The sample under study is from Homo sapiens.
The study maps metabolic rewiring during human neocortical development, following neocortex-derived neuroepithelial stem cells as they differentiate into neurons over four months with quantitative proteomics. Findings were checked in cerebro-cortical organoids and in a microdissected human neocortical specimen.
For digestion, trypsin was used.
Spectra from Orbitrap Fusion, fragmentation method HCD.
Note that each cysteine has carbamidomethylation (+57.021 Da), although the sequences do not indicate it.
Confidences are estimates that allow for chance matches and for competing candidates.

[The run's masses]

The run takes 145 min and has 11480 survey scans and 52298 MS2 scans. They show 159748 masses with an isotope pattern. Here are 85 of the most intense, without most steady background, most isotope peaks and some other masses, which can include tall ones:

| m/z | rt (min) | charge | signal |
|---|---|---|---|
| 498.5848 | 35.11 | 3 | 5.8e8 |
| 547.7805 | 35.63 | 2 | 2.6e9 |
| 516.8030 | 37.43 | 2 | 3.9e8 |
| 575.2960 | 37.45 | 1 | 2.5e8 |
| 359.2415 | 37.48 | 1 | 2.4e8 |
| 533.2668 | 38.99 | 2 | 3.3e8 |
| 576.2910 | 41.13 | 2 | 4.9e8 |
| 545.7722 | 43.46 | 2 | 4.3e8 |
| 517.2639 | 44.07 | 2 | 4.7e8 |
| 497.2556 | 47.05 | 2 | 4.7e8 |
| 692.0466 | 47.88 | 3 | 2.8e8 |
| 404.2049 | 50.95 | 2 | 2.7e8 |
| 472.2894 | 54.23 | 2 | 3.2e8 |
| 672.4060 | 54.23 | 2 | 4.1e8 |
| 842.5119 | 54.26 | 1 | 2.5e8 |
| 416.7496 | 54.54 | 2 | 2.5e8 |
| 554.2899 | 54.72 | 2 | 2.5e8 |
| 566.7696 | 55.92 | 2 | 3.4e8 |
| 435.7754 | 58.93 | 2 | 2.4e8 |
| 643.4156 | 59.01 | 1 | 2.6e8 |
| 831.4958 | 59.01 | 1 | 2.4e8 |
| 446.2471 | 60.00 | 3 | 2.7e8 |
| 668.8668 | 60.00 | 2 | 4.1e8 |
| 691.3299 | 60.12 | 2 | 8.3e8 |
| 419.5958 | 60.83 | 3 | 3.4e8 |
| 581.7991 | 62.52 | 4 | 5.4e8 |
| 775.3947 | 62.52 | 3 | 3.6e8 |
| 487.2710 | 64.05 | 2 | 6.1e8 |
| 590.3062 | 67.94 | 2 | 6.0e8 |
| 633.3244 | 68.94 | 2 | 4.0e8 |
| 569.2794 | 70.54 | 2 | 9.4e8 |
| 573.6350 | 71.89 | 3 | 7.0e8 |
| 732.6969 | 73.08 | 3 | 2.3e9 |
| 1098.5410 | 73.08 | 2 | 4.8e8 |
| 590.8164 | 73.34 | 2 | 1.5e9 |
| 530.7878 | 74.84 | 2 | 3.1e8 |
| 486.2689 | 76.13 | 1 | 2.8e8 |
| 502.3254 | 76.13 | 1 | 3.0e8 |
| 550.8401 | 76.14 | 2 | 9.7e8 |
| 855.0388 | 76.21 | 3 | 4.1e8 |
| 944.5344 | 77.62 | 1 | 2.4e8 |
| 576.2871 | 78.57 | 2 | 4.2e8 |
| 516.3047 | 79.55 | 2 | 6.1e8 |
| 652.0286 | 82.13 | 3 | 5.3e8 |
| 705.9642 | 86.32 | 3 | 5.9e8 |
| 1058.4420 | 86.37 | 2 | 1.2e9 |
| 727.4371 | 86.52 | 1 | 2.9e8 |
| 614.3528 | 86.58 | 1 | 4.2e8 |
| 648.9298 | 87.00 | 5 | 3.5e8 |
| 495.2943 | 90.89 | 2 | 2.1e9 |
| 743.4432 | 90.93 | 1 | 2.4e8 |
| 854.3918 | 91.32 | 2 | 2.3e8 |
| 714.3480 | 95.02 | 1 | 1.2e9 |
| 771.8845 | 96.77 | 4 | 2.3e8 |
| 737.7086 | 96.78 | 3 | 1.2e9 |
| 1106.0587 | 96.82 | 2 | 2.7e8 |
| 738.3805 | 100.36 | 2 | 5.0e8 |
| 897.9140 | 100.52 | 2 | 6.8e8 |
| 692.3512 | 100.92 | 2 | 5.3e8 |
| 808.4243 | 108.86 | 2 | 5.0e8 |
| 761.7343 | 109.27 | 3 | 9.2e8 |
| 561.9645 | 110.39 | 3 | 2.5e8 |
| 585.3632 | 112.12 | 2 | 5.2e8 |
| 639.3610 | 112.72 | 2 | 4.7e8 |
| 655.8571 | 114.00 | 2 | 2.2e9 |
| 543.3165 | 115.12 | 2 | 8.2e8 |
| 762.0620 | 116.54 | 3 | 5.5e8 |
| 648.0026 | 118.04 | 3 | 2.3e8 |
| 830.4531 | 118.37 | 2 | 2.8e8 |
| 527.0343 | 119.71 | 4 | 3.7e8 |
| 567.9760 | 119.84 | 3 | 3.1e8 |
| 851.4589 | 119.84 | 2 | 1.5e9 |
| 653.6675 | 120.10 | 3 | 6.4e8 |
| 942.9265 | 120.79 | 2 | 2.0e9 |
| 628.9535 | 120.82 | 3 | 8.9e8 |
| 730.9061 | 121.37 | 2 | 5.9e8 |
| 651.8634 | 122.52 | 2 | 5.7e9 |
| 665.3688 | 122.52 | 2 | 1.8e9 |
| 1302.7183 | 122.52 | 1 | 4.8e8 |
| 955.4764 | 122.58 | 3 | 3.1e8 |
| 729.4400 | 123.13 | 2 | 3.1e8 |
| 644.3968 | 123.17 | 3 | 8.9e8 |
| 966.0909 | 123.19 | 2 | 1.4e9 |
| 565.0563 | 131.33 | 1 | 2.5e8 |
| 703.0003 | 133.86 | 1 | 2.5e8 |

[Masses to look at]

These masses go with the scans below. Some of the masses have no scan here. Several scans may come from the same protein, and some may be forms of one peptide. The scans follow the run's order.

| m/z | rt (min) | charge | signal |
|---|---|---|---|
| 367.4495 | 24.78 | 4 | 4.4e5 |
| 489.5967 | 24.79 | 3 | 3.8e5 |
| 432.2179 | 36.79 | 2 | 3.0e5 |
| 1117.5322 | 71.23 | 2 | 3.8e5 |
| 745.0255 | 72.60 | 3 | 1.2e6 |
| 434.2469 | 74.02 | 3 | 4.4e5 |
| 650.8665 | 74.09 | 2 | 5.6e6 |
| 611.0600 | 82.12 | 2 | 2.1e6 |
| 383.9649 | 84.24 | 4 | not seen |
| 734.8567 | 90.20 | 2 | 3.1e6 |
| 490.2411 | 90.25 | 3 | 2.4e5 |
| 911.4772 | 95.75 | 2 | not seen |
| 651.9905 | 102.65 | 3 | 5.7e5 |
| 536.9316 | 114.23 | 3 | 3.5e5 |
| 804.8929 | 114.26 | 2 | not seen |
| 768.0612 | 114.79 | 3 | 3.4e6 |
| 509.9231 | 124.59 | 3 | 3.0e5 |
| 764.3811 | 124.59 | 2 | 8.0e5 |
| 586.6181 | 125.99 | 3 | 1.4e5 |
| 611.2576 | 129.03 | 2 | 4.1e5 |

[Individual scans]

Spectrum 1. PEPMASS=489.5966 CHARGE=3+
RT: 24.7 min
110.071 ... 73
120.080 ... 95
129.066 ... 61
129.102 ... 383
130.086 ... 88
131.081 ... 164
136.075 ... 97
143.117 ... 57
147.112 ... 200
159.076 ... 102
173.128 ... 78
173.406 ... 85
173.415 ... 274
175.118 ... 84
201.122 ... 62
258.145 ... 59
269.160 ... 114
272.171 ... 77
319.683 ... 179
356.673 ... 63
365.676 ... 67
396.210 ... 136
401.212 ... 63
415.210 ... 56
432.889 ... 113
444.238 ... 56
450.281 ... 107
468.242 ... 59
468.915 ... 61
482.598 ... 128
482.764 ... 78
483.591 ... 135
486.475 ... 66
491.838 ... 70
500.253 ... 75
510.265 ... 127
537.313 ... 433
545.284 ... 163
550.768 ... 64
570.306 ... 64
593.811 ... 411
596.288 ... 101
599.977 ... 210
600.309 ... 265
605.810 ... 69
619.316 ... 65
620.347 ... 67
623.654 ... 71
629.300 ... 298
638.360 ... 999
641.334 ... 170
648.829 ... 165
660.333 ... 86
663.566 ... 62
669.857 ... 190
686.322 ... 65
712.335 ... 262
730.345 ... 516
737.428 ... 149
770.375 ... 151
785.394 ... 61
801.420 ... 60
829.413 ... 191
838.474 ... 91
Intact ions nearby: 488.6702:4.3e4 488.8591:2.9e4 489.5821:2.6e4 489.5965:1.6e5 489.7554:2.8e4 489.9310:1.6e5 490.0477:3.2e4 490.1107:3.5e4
Possible sequences: {"GANRTETVTSFRK": 0.99}
Ion assignments:
m/z 120.080: Imm-F
m/z 129.066: b2
m/z 129.102: y1-H2O
m/z 130.086: y1-NH3
m/z 147.112: y1
m/z 173.128: int TV-CO
m/z 201.122: int TV
m/z 269.160: y4(2+)
m/z 319.683: y5(2+)
m/z 356.673: b7-H2O(2+)
m/z 365.676: b7(2+)
m/z 415.210: b8(2+)
m/z 450.281: y3
m/z 483.591: prec-H2O(3+)
m/z 500.253: b5
m/z 537.313: y4
m/z 620.347: y5-H2O
m/z 629.300: b6
m/z 638.360: y5
m/z 669.857: y11(2+)
m/z 712.335: b7-H2O
m/z 730.345: b7
m/z 737.428: y6
m/z 801.420: a8
m/z 829.413: b8
m/z 838.474: y7

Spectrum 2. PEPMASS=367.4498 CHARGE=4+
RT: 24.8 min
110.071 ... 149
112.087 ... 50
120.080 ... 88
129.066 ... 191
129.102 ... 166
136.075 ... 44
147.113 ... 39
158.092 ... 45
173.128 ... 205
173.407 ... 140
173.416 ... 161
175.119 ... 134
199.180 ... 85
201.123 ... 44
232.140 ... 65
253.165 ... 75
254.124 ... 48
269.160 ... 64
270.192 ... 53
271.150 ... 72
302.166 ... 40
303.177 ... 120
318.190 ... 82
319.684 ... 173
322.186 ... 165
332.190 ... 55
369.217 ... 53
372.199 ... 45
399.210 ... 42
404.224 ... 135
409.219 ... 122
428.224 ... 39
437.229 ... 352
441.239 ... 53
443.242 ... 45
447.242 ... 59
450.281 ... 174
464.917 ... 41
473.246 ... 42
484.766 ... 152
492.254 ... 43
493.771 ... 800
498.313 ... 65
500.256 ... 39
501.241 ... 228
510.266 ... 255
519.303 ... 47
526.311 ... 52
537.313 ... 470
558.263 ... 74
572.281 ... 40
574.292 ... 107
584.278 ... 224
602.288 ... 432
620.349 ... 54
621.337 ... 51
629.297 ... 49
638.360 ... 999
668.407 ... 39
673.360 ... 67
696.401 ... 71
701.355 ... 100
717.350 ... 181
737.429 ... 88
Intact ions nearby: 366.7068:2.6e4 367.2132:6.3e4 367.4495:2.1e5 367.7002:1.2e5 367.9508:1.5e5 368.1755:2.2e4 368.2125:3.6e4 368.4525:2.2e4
The same neutral mass as scan 1, at another charge and at about the same time. Recurring here: that scan's b6, y1, y3, y4, y4(2+), y5, y5(2+) and y6.
Possible sequences: {"GANRTETVTSFRK": 0.99}
Ion assignments:
m/z 112.087: Imm-R-NH3
m/z 120.080: Imm-F
m/z 129.066: b2
m/z 129.102: y1-H2O
m/z 147.113: y1
m/z 269.160: y4(2+)
m/z 319.684: y5(2+)
m/z 369.217: y6(2+)
m/z 372.199: int NRT
m/z 399.210: b4
m/z 450.281: y3
m/z 492.254: int TSFR
m/z 500.256: b5
m/z 501.241: int NRTE
m/z 519.303: y4-H2O
m/z 537.313: y4
m/z 620.349: y5-H2O
m/z 621.337: y5-NH3
m/z 629.297: b6
m/z 638.360: y5
m/z 737.429: y6

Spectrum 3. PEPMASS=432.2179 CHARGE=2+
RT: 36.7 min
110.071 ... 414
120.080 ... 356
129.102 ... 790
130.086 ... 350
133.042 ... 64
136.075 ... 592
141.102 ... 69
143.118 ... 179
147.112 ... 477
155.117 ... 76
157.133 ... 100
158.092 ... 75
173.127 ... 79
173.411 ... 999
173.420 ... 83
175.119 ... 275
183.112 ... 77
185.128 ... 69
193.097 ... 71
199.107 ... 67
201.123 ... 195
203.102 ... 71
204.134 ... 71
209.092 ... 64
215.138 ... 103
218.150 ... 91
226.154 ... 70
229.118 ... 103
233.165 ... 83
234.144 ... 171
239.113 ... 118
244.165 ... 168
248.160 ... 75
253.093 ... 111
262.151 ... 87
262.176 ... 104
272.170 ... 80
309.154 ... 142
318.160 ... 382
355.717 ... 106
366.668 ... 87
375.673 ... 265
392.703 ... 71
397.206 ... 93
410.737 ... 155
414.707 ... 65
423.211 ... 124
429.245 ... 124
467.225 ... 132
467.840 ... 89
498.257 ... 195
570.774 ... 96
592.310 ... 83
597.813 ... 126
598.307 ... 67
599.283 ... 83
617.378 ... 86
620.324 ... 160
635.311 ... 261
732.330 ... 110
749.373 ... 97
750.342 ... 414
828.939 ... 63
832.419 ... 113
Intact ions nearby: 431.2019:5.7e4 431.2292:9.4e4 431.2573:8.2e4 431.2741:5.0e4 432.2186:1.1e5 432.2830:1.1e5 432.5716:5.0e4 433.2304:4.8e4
Possible sequences: {"LDHTYSK": 0.99}
Ion assignments:
m/z 110.071: Imm-H
m/z 129.102: y1-H2O
m/z 130.086: y1-NH3
m/z 136.075: Imm-Y
m/z 147.112: y1
m/z 201.123: a2
m/z 229.118: b2
m/z 234.144: y2
m/z 239.113: int HT
m/z 253.093: int DH
m/z 309.154: y5-H2O(2+)
m/z 318.160: y5(2+)
m/z 366.668: y6-H2O(2+)
m/z 375.673: y6(2+)
m/z 397.206: y3
m/z 423.211: prec-H2O(2+)
m/z 467.225: b4
m/z 498.257: y4
m/z 635.311: y5
m/z 732.330: y6-H2O
m/z 750.342: y6

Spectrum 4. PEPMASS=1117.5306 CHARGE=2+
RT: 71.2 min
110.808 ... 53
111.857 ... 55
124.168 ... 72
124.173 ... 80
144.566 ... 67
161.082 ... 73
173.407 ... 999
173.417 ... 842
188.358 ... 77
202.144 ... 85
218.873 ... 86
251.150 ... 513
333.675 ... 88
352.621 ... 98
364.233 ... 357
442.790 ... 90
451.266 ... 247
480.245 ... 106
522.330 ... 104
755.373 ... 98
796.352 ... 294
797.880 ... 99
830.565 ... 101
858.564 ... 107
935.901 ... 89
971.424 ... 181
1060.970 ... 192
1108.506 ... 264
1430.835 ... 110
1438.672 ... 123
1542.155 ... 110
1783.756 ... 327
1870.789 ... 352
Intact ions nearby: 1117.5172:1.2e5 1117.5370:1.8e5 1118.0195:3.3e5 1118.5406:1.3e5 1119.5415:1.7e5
Possible sequences: {"LHISPSNMTNQNTN(+0.98)EYLEK": 0.35, "LHISPSN(+0.98)MTNQNTNEYLEK": 0.05, "LHISPSNMTN(+0.98)QNTNEYLEK": 0.05, "LHISPSNMTNQN(+0.98)TNEYLEK": 0.05}
These differ only in where the modification sits.
Ion assignments under the best match:
m/z 251.150: b2
m/z 364.233: b3
m/z 451.266: b4
m/z 796.352: y6
m/z 935.901: y16(2+)
m/z 971.424: b17-NH3(2+)
m/z 1060.970: y18(2+)
m/z 1108.506: prec-H2O(2+)
m/z 1438.672: b13
m/z 1783.756: y15
m/z 1870.789: y16

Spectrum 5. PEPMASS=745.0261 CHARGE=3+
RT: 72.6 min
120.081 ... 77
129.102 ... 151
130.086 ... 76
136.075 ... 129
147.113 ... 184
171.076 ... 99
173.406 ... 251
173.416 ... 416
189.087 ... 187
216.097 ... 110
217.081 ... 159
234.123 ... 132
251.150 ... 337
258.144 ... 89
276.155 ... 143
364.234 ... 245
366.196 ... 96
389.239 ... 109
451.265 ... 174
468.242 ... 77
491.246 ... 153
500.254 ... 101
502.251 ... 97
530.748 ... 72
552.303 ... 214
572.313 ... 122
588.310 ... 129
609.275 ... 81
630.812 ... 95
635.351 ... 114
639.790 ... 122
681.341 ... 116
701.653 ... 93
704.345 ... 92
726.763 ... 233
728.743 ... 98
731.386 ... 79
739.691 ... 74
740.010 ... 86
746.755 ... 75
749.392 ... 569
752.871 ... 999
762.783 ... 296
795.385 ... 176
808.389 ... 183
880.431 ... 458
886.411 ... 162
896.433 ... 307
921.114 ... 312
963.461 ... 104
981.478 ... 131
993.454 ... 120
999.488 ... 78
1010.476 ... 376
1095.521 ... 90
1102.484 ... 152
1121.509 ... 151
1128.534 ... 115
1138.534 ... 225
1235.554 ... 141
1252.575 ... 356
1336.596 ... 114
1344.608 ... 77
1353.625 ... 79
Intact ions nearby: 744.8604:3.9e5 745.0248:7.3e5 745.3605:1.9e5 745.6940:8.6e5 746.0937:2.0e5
Possible sequences: {"LHISPSNMTNQNTNEYLEK": 0.99}
Ion assignments:
m/z 129.102: y1-H2O
m/z 130.086: y1-NH3
m/z 136.075: Imm-Y
m/z 147.113: y1
m/z 216.097: int TN
m/z 251.150: b2
m/z 258.144: y2-H2O
m/z 276.155: y2
m/z 364.234: b3
m/z 366.196: b7-H2O(2+)
m/z 389.239: y3
m/z 451.265: b4
m/z 491.246: b9(2+)
m/z 552.303: y4
m/z 635.351: b6
m/z 681.341: y5
m/z 731.386: b7-H2O
m/z 749.392: b7
m/z 795.385: y6
m/z 880.431: b8
m/z 896.433: y7
m/z 963.461: b9-H2O
m/z 981.478: b9
m/z 993.454: y8-NH3
m/z 1010.476: y8
m/z 1095.521: b10
m/z 1121.509: y9-NH3
m/z 1138.534: y9
m/z 1235.554: y10-NH3
m/z 1252.575: y10
m/z 1336.596: y11-NH3
m/z 1353.625: y11
Probable second peptide in the scan: SEPVKEESSELEQPFAQDTSSVGPDRK [z=4] - b2 217.081, y5 572.313, b8 886.411, b10 1102.484, b12 1344.608

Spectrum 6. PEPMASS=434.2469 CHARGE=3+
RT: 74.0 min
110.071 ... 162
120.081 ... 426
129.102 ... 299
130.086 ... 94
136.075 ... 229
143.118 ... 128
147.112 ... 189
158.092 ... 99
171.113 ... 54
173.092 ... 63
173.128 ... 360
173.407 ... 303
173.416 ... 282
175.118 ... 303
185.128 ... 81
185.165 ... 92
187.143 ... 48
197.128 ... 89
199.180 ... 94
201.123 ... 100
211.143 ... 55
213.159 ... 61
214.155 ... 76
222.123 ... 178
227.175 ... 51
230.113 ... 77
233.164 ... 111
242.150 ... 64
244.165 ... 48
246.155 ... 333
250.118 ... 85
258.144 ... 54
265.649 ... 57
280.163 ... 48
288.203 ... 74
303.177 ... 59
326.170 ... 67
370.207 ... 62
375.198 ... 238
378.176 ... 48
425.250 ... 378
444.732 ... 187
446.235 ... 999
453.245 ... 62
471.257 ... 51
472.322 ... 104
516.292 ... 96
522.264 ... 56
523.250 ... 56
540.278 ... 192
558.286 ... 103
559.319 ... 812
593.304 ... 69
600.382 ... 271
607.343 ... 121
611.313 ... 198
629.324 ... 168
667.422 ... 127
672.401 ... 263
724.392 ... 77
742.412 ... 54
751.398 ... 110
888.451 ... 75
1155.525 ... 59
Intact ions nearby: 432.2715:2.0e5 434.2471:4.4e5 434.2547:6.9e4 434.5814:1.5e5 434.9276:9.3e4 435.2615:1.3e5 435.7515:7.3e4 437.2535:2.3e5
Possible sequences: {"QITQSALLAEAR": 0.99}
Ion assignments:
m/z 158.092: y1-NH3
m/z 175.118: y1
m/z 185.128: int AL
m/z 199.180: int LL-CO
m/z 214.155: a2
m/z 227.175: int LL
m/z 230.113: int TQ
m/z 242.150: b2
m/z 246.155: y2
m/z 280.163: y5(2+)
m/z 326.170: b3-NH3
m/z 375.198: y3
m/z 446.235: y4
m/z 453.245: b4-H2O
m/z 471.257: b4
m/z 540.278: b5-H2O
m/z 558.286: b5
m/z 559.319: y5
m/z 611.313: b6-H2O
m/z 629.324: b6
m/z 672.401: y6
m/z 724.392: b7-H2O
m/z 742.412: b7

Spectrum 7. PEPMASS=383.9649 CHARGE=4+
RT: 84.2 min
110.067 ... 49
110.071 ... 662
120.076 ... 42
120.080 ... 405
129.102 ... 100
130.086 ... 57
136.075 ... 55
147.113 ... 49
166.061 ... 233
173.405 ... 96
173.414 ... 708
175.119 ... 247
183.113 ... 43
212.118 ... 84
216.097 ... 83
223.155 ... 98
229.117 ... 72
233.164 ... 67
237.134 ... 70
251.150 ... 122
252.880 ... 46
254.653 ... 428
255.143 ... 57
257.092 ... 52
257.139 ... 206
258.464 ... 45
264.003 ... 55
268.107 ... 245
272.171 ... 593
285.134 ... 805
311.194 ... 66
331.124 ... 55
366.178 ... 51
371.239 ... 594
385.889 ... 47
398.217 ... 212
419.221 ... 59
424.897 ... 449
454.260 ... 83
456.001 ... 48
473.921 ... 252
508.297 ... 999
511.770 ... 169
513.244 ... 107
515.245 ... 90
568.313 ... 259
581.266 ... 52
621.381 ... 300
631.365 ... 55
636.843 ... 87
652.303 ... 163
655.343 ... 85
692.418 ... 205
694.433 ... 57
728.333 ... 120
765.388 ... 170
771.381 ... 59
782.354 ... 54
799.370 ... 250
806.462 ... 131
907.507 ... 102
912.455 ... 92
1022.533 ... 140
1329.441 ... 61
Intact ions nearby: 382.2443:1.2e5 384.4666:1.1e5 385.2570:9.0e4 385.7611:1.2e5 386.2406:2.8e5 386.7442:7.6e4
Possible sequences: {"IFHIDTNALHVPR": 0.99}
Ion assignments:
m/z 110.071: Imm-H
m/z 120.080: Imm-F
m/z 175.119: y1
m/z 216.097: int TN
m/z 223.155: int HI-CO
m/z 229.117: int ID
m/z 233.164: a2
m/z 237.134: int HV
m/z 251.150: int HI
m/z 254.653: y4(2+)
m/z 255.143: y2-NH3
m/z 257.139: int FH-CO
m/z 272.171: y2
m/z 285.134: int FH
m/z 311.194: y5(2+)
m/z 331.124: int DTN
m/z 366.178: int HID
m/z 371.239: y3
m/z 398.217: b3
m/z 424.897: y11(3+)
m/z 454.260: y8(2+)
m/z 473.921: y12(3+)
m/z 508.297: y4
m/z 511.770: y9(2+)
m/z 513.244: int FHID
m/z 568.313: y10(2+)
m/z 621.381: y5
m/z 636.843: y11(2+)
m/z 692.418: y6
m/z 806.462: y7
m/z 907.507: y8
m/z 912.455: b8
m/z 1022.533: y9

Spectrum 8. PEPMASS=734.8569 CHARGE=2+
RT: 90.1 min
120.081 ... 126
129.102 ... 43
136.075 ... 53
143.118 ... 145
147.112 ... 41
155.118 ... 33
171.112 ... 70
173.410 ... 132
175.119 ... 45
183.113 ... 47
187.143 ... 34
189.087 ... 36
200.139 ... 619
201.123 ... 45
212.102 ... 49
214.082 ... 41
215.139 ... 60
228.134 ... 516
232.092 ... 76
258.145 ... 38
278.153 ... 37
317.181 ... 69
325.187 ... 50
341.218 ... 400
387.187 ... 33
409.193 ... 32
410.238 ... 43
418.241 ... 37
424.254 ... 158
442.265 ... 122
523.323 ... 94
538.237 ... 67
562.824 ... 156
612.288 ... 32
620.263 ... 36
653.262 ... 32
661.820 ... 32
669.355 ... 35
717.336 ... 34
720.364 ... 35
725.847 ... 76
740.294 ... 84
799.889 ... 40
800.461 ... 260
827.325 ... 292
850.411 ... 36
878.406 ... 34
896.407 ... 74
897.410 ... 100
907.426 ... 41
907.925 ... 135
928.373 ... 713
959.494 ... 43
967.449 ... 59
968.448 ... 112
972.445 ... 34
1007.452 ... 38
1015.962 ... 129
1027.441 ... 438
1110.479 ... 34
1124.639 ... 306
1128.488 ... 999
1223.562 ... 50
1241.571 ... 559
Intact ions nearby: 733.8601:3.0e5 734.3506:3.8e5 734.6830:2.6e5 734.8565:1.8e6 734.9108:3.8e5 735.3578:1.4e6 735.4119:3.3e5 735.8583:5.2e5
Possible sequences: {"NLLTVTSSDEMMK": 0.99}
Ion assignments:
m/z 129.102: y1-H2O
m/z 147.112: y1
m/z 183.113: int TV-H2O
m/z 187.143: int LT-CO
m/z 189.087: int TS
m/z 200.139: a2
m/z 201.123: int TV
m/z 215.139: int LT
m/z 228.134: b2
m/z 278.153: y2
m/z 341.218: b3
m/z 409.193: y3
m/z 424.254: b4-H2O
m/z 442.265: b4
m/z 523.323: b5-H2O
m/z 538.237: y4
m/z 612.288: y11-H2O(2+)
m/z 653.262: y5
m/z 725.847: prec-H2O(2+)
m/z 740.294: y6
m/z 827.325: y7
m/z 928.373: y8
m/z 1027.441: y9
m/z 1110.479: y10-H2O
m/z 1128.488: y10
m/z 1223.562: y11-H2O
m/z 1241.571: y11

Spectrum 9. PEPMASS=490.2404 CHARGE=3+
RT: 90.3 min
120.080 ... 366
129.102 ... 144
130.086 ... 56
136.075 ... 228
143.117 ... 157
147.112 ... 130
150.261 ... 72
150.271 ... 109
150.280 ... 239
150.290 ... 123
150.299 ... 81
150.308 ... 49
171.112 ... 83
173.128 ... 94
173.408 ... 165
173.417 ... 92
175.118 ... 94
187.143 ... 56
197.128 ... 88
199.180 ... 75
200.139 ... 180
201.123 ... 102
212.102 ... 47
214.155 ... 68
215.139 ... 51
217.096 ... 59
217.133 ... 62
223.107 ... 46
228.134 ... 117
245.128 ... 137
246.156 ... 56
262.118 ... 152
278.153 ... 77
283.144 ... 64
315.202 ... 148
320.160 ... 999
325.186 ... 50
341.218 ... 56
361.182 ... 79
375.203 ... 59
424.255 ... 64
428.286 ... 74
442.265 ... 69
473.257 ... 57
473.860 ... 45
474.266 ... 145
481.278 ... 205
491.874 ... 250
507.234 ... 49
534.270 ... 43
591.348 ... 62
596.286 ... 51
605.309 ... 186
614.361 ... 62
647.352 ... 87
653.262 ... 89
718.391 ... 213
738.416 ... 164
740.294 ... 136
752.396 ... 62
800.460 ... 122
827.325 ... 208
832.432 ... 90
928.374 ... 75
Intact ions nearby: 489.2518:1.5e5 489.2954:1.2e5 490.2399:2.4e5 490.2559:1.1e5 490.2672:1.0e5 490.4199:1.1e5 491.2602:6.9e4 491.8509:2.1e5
Same neutral mass as scan 8, at another charge and at about the same time. Recurring here: that scan's b3, b4, y1, y2, y5, y6, y7 and y8.
Possible sequences: {"NLLTVTSSDEMMK": 0.99}
Ion assignments:
m/z 129.102: y1-H2O
m/z 130.086: y1-NH3
m/z 147.112: y1
m/z 200.139: a2
m/z 228.134: b2
m/z 278.153: y2
m/z 341.218: b3
m/z 424.255: b4-H2O
m/z 442.265: b4
m/z 653.262: y5
m/z 740.294: y6
m/z 827.325: y7
m/z 928.374: y8

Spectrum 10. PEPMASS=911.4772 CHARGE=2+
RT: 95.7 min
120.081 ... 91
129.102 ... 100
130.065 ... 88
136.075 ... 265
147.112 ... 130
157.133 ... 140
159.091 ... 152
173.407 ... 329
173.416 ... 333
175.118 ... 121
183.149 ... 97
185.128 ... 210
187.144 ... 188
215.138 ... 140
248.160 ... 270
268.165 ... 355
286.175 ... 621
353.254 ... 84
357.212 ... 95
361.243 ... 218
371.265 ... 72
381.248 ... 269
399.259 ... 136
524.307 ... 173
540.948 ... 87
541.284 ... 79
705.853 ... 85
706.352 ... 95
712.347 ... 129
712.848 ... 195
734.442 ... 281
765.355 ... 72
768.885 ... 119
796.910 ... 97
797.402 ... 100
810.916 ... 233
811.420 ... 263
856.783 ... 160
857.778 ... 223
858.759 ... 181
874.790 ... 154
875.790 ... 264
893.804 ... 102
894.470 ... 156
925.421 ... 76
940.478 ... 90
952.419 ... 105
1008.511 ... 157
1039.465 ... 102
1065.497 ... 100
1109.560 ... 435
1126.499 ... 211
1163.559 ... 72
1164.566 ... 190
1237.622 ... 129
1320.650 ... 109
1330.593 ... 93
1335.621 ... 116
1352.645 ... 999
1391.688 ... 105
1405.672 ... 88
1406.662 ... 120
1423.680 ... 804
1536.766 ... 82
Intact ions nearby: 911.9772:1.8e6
Possible sequences: {"AITIAN(+0.98)QTNCPLYITK": 0.98}
Ion assignments:
m/z 129.102: y1-H2O
m/z 136.075: Imm-Y
m/z 147.112: y1
m/z 157.133: a2
m/z 185.128: b2
m/z 187.144: int IT-CO
m/z 215.138: int IT
m/z 248.160: y2
m/z 268.165: b3-H2O
m/z 286.175: b3
m/z 361.243: y3
m/z 371.265: a4
m/z 381.248: b4-H2O
m/z 399.259: b4
m/z 524.307: y4
m/z 712.347: y12(2+)
m/z 712.848: y12(2+) 13C
m/z 734.442: y6
m/z 768.885: y13(2+)
m/z 797.402: b8-NH3
m/z 894.470: y7
m/z 1008.511: y8
m/z 1109.560: y9
m/z 1237.622: y10
m/z 1335.621: y11-NH3
m/z 1352.645: y11
m/z 1405.672: y12-H2O
m/z 1406.662: y12-NH3
m/z 1423.680: y12
m/z 1536.766: y13

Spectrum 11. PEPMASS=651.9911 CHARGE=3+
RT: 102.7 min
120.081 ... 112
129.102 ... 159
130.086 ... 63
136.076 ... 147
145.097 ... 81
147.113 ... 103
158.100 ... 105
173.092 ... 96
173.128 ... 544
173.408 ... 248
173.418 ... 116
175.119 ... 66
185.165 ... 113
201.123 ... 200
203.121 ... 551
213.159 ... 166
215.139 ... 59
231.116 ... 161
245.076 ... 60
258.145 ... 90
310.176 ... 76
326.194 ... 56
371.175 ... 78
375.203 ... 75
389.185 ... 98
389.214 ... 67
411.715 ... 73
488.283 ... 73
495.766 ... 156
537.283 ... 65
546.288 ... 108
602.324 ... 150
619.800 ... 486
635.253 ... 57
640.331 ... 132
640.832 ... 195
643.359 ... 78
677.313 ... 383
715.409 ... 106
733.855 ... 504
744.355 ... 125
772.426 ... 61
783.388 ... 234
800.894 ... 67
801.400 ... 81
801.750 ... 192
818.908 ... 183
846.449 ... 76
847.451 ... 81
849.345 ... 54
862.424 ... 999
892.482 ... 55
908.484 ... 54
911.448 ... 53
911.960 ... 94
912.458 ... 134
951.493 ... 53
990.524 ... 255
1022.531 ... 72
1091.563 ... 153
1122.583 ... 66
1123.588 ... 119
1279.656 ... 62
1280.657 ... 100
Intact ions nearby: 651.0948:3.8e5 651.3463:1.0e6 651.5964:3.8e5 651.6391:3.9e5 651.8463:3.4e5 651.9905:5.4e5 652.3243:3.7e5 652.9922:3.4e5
Possible sequences: {"MVSAVLN(+0.98)GMLDQSFRER": 0.99}
Ion assignments:
m/z 120.081: Imm-F
m/z 175.119: y1
m/z 185.165: int VL-CO
m/z 203.121: a2
m/z 213.159: int VL
m/z 231.116: b2
m/z 258.145: int VSA
m/z 371.175: b4-H2O
m/z 389.185: b4
m/z 411.715: y6(2+)
m/z 619.800: y10(2+)
m/z 677.313: y11(2+)
m/z 733.855: y12(2+)
m/z 783.388: y13(2+)
m/z 818.908: y14(2+)
m/z 862.424: y15(2+)
m/z 911.960: y16(2+)
m/z 912.458: y16(2+) 13C

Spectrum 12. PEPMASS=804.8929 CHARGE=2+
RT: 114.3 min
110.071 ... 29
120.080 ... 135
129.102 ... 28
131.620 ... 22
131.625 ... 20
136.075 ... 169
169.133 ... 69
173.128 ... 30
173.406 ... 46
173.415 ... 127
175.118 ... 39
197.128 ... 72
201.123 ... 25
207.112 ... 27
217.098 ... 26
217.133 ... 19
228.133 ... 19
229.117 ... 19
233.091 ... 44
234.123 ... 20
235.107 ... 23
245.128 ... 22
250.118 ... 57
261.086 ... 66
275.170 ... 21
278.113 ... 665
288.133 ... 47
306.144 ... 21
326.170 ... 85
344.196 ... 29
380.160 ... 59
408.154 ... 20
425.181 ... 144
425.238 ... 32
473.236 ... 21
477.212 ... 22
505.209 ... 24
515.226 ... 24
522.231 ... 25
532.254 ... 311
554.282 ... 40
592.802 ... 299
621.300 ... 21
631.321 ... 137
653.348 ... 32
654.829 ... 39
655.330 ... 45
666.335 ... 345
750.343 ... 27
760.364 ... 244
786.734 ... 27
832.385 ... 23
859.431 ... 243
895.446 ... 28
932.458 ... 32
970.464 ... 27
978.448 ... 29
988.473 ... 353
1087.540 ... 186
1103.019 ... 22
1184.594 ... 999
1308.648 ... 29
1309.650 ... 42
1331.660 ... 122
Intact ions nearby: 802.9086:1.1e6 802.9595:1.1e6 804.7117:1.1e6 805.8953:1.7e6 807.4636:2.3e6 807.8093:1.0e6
Possible sequences: {"YNFPVEVEVPMER": 0.99}
Ion assignments:
m/z 120.080: Imm-F
m/z 136.075: Imm-Y
m/z 169.133: int PV-CO
m/z 175.118: y1
m/z 197.128: int PV
m/z 201.123: int VE-CO
m/z 217.133: int FP-CO
m/z 229.117: int VE
m/z 245.128: int FP
m/z 250.118: a2
m/z 261.086: b2-NH3
m/z 278.113: b2
m/z 326.170: int PVE
m/z 344.196: int FPV
m/z 408.154: b3-NH3
m/z 425.181: b3
m/z 425.238: int PVEV
m/z 473.236: int FPVE
m/z 505.209: b4-NH3
m/z 515.226: y4-NH3
m/z 522.231: b4
m/z 532.254: y4
m/z 554.282: int PVEVE
m/z 592.802: y10(2+)
m/z 621.300: b5
m/z 631.321: y5
m/z 653.348: int PVEVEV
m/z 666.335: y11(2+)
m/z 750.343: b6
m/z 760.364: y6
m/z 832.385: b7-NH3
m/z 859.431: y7
m/z 970.464: y8-H2O
m/z 978.448: b8
m/z 988.473: y8
m/z 1087.540: y9
m/z 1184.594: y10
m/z 1331.660: y11

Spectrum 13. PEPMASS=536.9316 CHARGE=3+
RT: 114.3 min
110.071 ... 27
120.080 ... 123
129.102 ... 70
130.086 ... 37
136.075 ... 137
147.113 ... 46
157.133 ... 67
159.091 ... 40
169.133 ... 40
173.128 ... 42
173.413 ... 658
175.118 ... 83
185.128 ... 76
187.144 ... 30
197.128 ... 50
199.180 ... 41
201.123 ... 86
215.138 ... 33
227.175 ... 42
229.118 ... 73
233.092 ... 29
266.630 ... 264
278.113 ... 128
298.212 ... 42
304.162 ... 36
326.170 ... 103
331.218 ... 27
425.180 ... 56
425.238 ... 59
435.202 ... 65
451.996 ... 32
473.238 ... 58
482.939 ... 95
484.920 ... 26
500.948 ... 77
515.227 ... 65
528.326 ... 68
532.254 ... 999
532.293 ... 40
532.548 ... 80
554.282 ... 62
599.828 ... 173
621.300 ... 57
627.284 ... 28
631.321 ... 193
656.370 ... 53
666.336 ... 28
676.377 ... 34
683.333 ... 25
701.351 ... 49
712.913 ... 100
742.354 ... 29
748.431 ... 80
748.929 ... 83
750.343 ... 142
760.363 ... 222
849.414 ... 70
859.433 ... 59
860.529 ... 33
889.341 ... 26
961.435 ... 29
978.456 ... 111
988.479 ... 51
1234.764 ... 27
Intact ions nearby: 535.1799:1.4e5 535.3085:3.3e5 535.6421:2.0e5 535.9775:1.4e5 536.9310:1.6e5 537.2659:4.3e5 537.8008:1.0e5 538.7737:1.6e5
The same neutral mass as scan 12, at another charge and at about the same time. Shared peaks include scan 12's b8, y1, y4, y5, y6, y7, y8 and y11(2+).
Possible sequences: {"YNFPVEVEVPMER": 0.99}
Ion assignments:
m/z 120.080: Imm-F
m/z 136.075: Imm-Y
m/z 169.133: int PV-CO
m/z 175.118: y1
m/z 197.128: int PV
m/z 201.123: int VE-CO
m/z 229.118: int VE
m/z 266.630: y4(2+)
m/z 278.113: b2
m/z 304.162: y2
m/z 326.170: int PVE
m/z 425.180: b3
m/z 425.238: int PVEV
m/z 435.202: y3
m/z 473.238: int FPVE
m/z 515.227: y4-NH3
m/z 532.254: y4
m/z 554.282: int PVEVE
m/z 621.300: b5
m/z 631.321: y5
m/z 666.336: y11(2+)
m/z 742.354: y6-H2O
m/z 750.343: b6
m/z 760.363: y6
m/z 849.414: b7
m/z 859.433: y7
m/z 961.435: b8-NH3
m/z 978.456: b8
m/z 988.479: y8

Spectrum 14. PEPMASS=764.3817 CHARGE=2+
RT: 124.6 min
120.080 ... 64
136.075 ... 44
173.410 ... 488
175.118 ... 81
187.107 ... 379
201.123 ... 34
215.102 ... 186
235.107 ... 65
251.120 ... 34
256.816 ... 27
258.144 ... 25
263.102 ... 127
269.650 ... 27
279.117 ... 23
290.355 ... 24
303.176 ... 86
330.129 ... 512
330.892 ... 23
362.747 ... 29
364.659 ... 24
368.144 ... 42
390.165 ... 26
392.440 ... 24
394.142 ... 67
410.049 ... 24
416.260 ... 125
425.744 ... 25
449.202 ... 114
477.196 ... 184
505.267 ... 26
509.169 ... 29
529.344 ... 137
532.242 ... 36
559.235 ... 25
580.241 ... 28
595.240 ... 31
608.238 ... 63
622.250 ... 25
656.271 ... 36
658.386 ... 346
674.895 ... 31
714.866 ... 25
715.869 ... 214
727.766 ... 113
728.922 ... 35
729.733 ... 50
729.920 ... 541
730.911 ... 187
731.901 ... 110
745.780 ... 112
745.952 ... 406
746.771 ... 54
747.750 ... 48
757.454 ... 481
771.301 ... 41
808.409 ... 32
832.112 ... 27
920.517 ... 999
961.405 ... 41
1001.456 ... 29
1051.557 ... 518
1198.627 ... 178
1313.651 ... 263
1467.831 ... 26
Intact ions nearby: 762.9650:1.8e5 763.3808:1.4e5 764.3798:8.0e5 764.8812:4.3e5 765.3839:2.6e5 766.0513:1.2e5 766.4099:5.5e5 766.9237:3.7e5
Possible sequences: {"DVDFMYVELIQR": 0.99}
Ion assignments:
m/z 120.080: Imm-F
m/z 136.075: Imm-Y
m/z 175.118: y1
m/z 187.107: a2
m/z 215.102: b2
m/z 235.107: int DF-CO
m/z 251.120: int FM-CO
m/z 263.102: int DF
m/z 279.117: int FM
m/z 303.176: y2
m/z 330.129: b3
m/z 394.142: int DFM
m/z 416.260: y3
m/z 449.202: a4
m/z 477.196: b4
m/z 505.267: int YVEL
m/z 529.344: y4
m/z 580.241: a5
m/z 608.238: b5
m/z 658.386: y5
m/z 757.454: y6
m/z 771.301: b6
m/z 920.517: y7
m/z 1051.557: y8
m/z 1198.627: y9
m/z 1313.651: y10

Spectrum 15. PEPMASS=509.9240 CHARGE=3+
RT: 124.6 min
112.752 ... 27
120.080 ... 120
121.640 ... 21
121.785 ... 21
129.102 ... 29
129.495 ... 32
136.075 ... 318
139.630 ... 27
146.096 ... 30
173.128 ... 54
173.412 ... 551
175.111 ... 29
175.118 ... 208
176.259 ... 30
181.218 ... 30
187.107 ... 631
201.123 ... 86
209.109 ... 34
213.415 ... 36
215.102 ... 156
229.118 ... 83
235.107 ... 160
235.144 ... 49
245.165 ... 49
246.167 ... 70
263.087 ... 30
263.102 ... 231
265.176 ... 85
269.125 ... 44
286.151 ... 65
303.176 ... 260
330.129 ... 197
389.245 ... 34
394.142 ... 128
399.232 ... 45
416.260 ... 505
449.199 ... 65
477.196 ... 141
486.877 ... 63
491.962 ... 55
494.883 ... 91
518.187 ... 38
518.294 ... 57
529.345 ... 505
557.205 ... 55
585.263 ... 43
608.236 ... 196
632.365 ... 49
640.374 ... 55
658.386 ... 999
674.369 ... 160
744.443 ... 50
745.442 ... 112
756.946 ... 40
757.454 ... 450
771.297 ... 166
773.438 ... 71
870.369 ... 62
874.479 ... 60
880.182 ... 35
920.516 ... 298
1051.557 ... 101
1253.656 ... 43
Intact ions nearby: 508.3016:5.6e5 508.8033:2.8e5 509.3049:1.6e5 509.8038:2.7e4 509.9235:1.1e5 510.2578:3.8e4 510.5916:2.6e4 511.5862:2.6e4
Same neutral mass as scan 14, at another charge and at about the same time. Recurring here: scan 14's y1, y2, y3, y4, y5, y6, y7 and y8.
Possible sequences: {"DVDFMYVELIQR": 0.99}
Ion assignments:
m/z 120.080: Imm-F
m/z 136.075: Imm-Y
m/z 175.118: y1
m/z 187.107: a2
m/z 201.123: int VE-CO
m/z 215.102: b2
m/z 229.118: int VE
m/z 235.107: int DF-CO
m/z 263.102: int DF
m/z 265.176: y4(2+)
m/z 286.151: y2-NH3
m/z 303.176: y2
m/z 330.129: b3
m/z 394.142: int DFM
m/z 399.232: y3-NH3
m/z 416.260: y3
m/z 449.199: a4
m/z 477.196: b4
m/z 529.345: y4
m/z 557.205: int DFMY
m/z 608.236: b5
m/z 640.374: y5-H2O
m/z 658.386: y5
m/z 757.454: y6
m/z 771.297: b6
m/z 870.369: b7
m/z 920.516: y7
m/z 1051.557: y8

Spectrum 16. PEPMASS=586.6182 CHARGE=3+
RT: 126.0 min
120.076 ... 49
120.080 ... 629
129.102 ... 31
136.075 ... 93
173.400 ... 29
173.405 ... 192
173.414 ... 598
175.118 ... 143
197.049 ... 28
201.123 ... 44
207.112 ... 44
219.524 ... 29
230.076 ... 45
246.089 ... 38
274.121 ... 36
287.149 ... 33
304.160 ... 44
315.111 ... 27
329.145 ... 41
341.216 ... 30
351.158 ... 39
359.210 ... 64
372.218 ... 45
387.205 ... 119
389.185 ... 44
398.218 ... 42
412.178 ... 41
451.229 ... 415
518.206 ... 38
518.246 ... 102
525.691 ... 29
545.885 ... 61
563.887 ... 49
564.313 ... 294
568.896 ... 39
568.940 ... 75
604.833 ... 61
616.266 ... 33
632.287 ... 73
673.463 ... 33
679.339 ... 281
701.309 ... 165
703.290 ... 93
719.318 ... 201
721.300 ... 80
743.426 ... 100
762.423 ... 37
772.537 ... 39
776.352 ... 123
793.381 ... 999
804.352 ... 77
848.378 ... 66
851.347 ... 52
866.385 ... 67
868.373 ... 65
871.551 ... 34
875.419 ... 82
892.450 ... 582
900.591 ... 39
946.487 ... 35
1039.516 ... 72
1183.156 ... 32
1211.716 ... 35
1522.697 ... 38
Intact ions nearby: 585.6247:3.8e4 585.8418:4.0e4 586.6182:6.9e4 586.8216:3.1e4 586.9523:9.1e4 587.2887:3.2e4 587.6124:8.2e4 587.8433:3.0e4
Possible sequences: {"AMGIMNSFLNDIFER": 0.90}
Ion assignments:
m/z 120.080: Imm-F
m/z 175.118: y1
m/z 230.076: int ND
m/z 246.089: int MN
m/z 304.160: y2
m/z 451.229: y3
m/z 564.313: y4
m/z 679.339: y5
m/z 776.352: y6-NH3
m/z 793.381: y6

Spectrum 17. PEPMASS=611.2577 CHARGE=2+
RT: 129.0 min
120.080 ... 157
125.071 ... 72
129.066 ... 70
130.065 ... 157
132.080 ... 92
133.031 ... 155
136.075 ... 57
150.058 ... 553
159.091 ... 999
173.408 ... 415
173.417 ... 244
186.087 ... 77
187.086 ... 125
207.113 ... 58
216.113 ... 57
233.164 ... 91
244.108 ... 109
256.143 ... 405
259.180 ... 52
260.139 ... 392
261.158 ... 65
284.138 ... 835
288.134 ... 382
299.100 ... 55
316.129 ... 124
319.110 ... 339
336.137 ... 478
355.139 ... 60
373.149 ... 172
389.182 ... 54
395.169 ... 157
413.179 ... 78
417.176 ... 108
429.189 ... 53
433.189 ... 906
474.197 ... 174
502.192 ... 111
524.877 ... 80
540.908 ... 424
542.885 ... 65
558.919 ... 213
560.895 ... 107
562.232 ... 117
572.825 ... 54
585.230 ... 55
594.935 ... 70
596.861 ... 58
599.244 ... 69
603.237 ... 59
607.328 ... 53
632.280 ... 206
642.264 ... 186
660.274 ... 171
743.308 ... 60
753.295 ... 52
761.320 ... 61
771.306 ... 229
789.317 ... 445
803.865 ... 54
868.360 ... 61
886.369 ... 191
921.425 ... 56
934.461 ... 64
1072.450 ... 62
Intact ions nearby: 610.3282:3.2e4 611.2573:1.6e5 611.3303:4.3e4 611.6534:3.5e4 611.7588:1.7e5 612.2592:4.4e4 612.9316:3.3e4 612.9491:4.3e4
Possible sequences: {"TWEGWEPWM": 0.99}
Ion assignments:
m/z 150.058: y1
m/z 159.091: Imm-W
m/z 216.113: int GW-CO
m/z 244.108: int GW
m/z 256.143: int PW-CO
m/z 260.139: a2
m/z 284.138: int PW
m/z 288.134: b2
m/z 316.129: int WE
m/z 336.137: y2
m/z 355.139: int WEG-H2O
m/z 373.149: int WEG
m/z 389.182: a3
m/z 395.169: int WEP-H2O
m/z 413.179: int WEP
m/z 417.176: b3
m/z 433.189: y3
m/z 474.197: b4
m/z 502.192: int EGWE
m/z 562.232: y4
m/z 632.280: a5
m/z 642.264: b5-H2O
m/z 660.274: b5
m/z 761.320: a6
m/z 771.306: b6-H2O
m/z 789.317: b6
m/z 868.360: b7-H2O
m/z 886.369: b7
m/z 1072.450: b8

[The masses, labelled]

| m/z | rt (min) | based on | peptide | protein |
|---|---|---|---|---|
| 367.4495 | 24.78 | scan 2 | GANRTETVTSFRK | PRKDC |
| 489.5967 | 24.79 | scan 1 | GANRTETVTSFRK | PRKDC |
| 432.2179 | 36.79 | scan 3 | LDHTYSK | ACTL6B |
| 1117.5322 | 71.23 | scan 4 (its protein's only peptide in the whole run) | LHISPSNMTNQNTN(+0.98)EYLEK (only a guess) | HDAC1, if the peptide is right (rests on one peptide) |
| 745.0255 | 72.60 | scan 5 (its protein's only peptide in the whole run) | LHISPSNMTNQNTNEYLEK | HDAC1 (rests on one peptide) |
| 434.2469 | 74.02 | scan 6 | QITQSALLAEAR | PRKDC |
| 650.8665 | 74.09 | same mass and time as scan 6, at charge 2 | QITQSALLAEAR | PRKDC |
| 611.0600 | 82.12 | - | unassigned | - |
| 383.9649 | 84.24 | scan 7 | IFHIDTNALHVPR | ACTL6B |
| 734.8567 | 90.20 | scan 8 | NLLTVTSSDEMMK | PRKDC |
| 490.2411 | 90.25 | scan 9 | NLLTVTSSDEMMK | PRKDC |
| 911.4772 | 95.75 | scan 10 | AITIAN(+0.98)QTNCPLYITK | DPYSL2 |
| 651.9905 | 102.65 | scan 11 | MVSAVLN(+0.98)GMLDQSFRER | PRKDC |
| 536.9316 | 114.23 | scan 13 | YNFPVEVEVPMER | PRKDC |
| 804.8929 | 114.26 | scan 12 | YNFPVEVEVPMER | PRKDC |
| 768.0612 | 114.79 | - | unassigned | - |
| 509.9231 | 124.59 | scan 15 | DVDFMYVELIQR | PRKDC |
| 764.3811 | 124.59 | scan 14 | DVDFMYVELIQR | PRKDC |
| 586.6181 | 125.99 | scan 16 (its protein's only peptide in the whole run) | AMGIMNSFLNDIFER | H2BC20P (or a close relative) (rests on one peptide) |
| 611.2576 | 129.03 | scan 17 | TWEGWEPWM | PRKDC |

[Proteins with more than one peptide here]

- Scans 1, 2, 6, 8, 9, 11, 12, 13, 14, 15 and 17: 7 peptides of DNA-dependent protein kinase catalytic subunit (PRKDC, P78527). These scans cover residues 380-391, 869-881, 1592-1608, 1988-2000, 2951-2962, 3861-3873 and 4120-4128 of its 4128 residues.
- Scans 3 and 7: 2 peptides of Actin-like protein 6B (ACTL6B, O94805). These scans cover residues 64-76 and 100-106 of its 426 residues.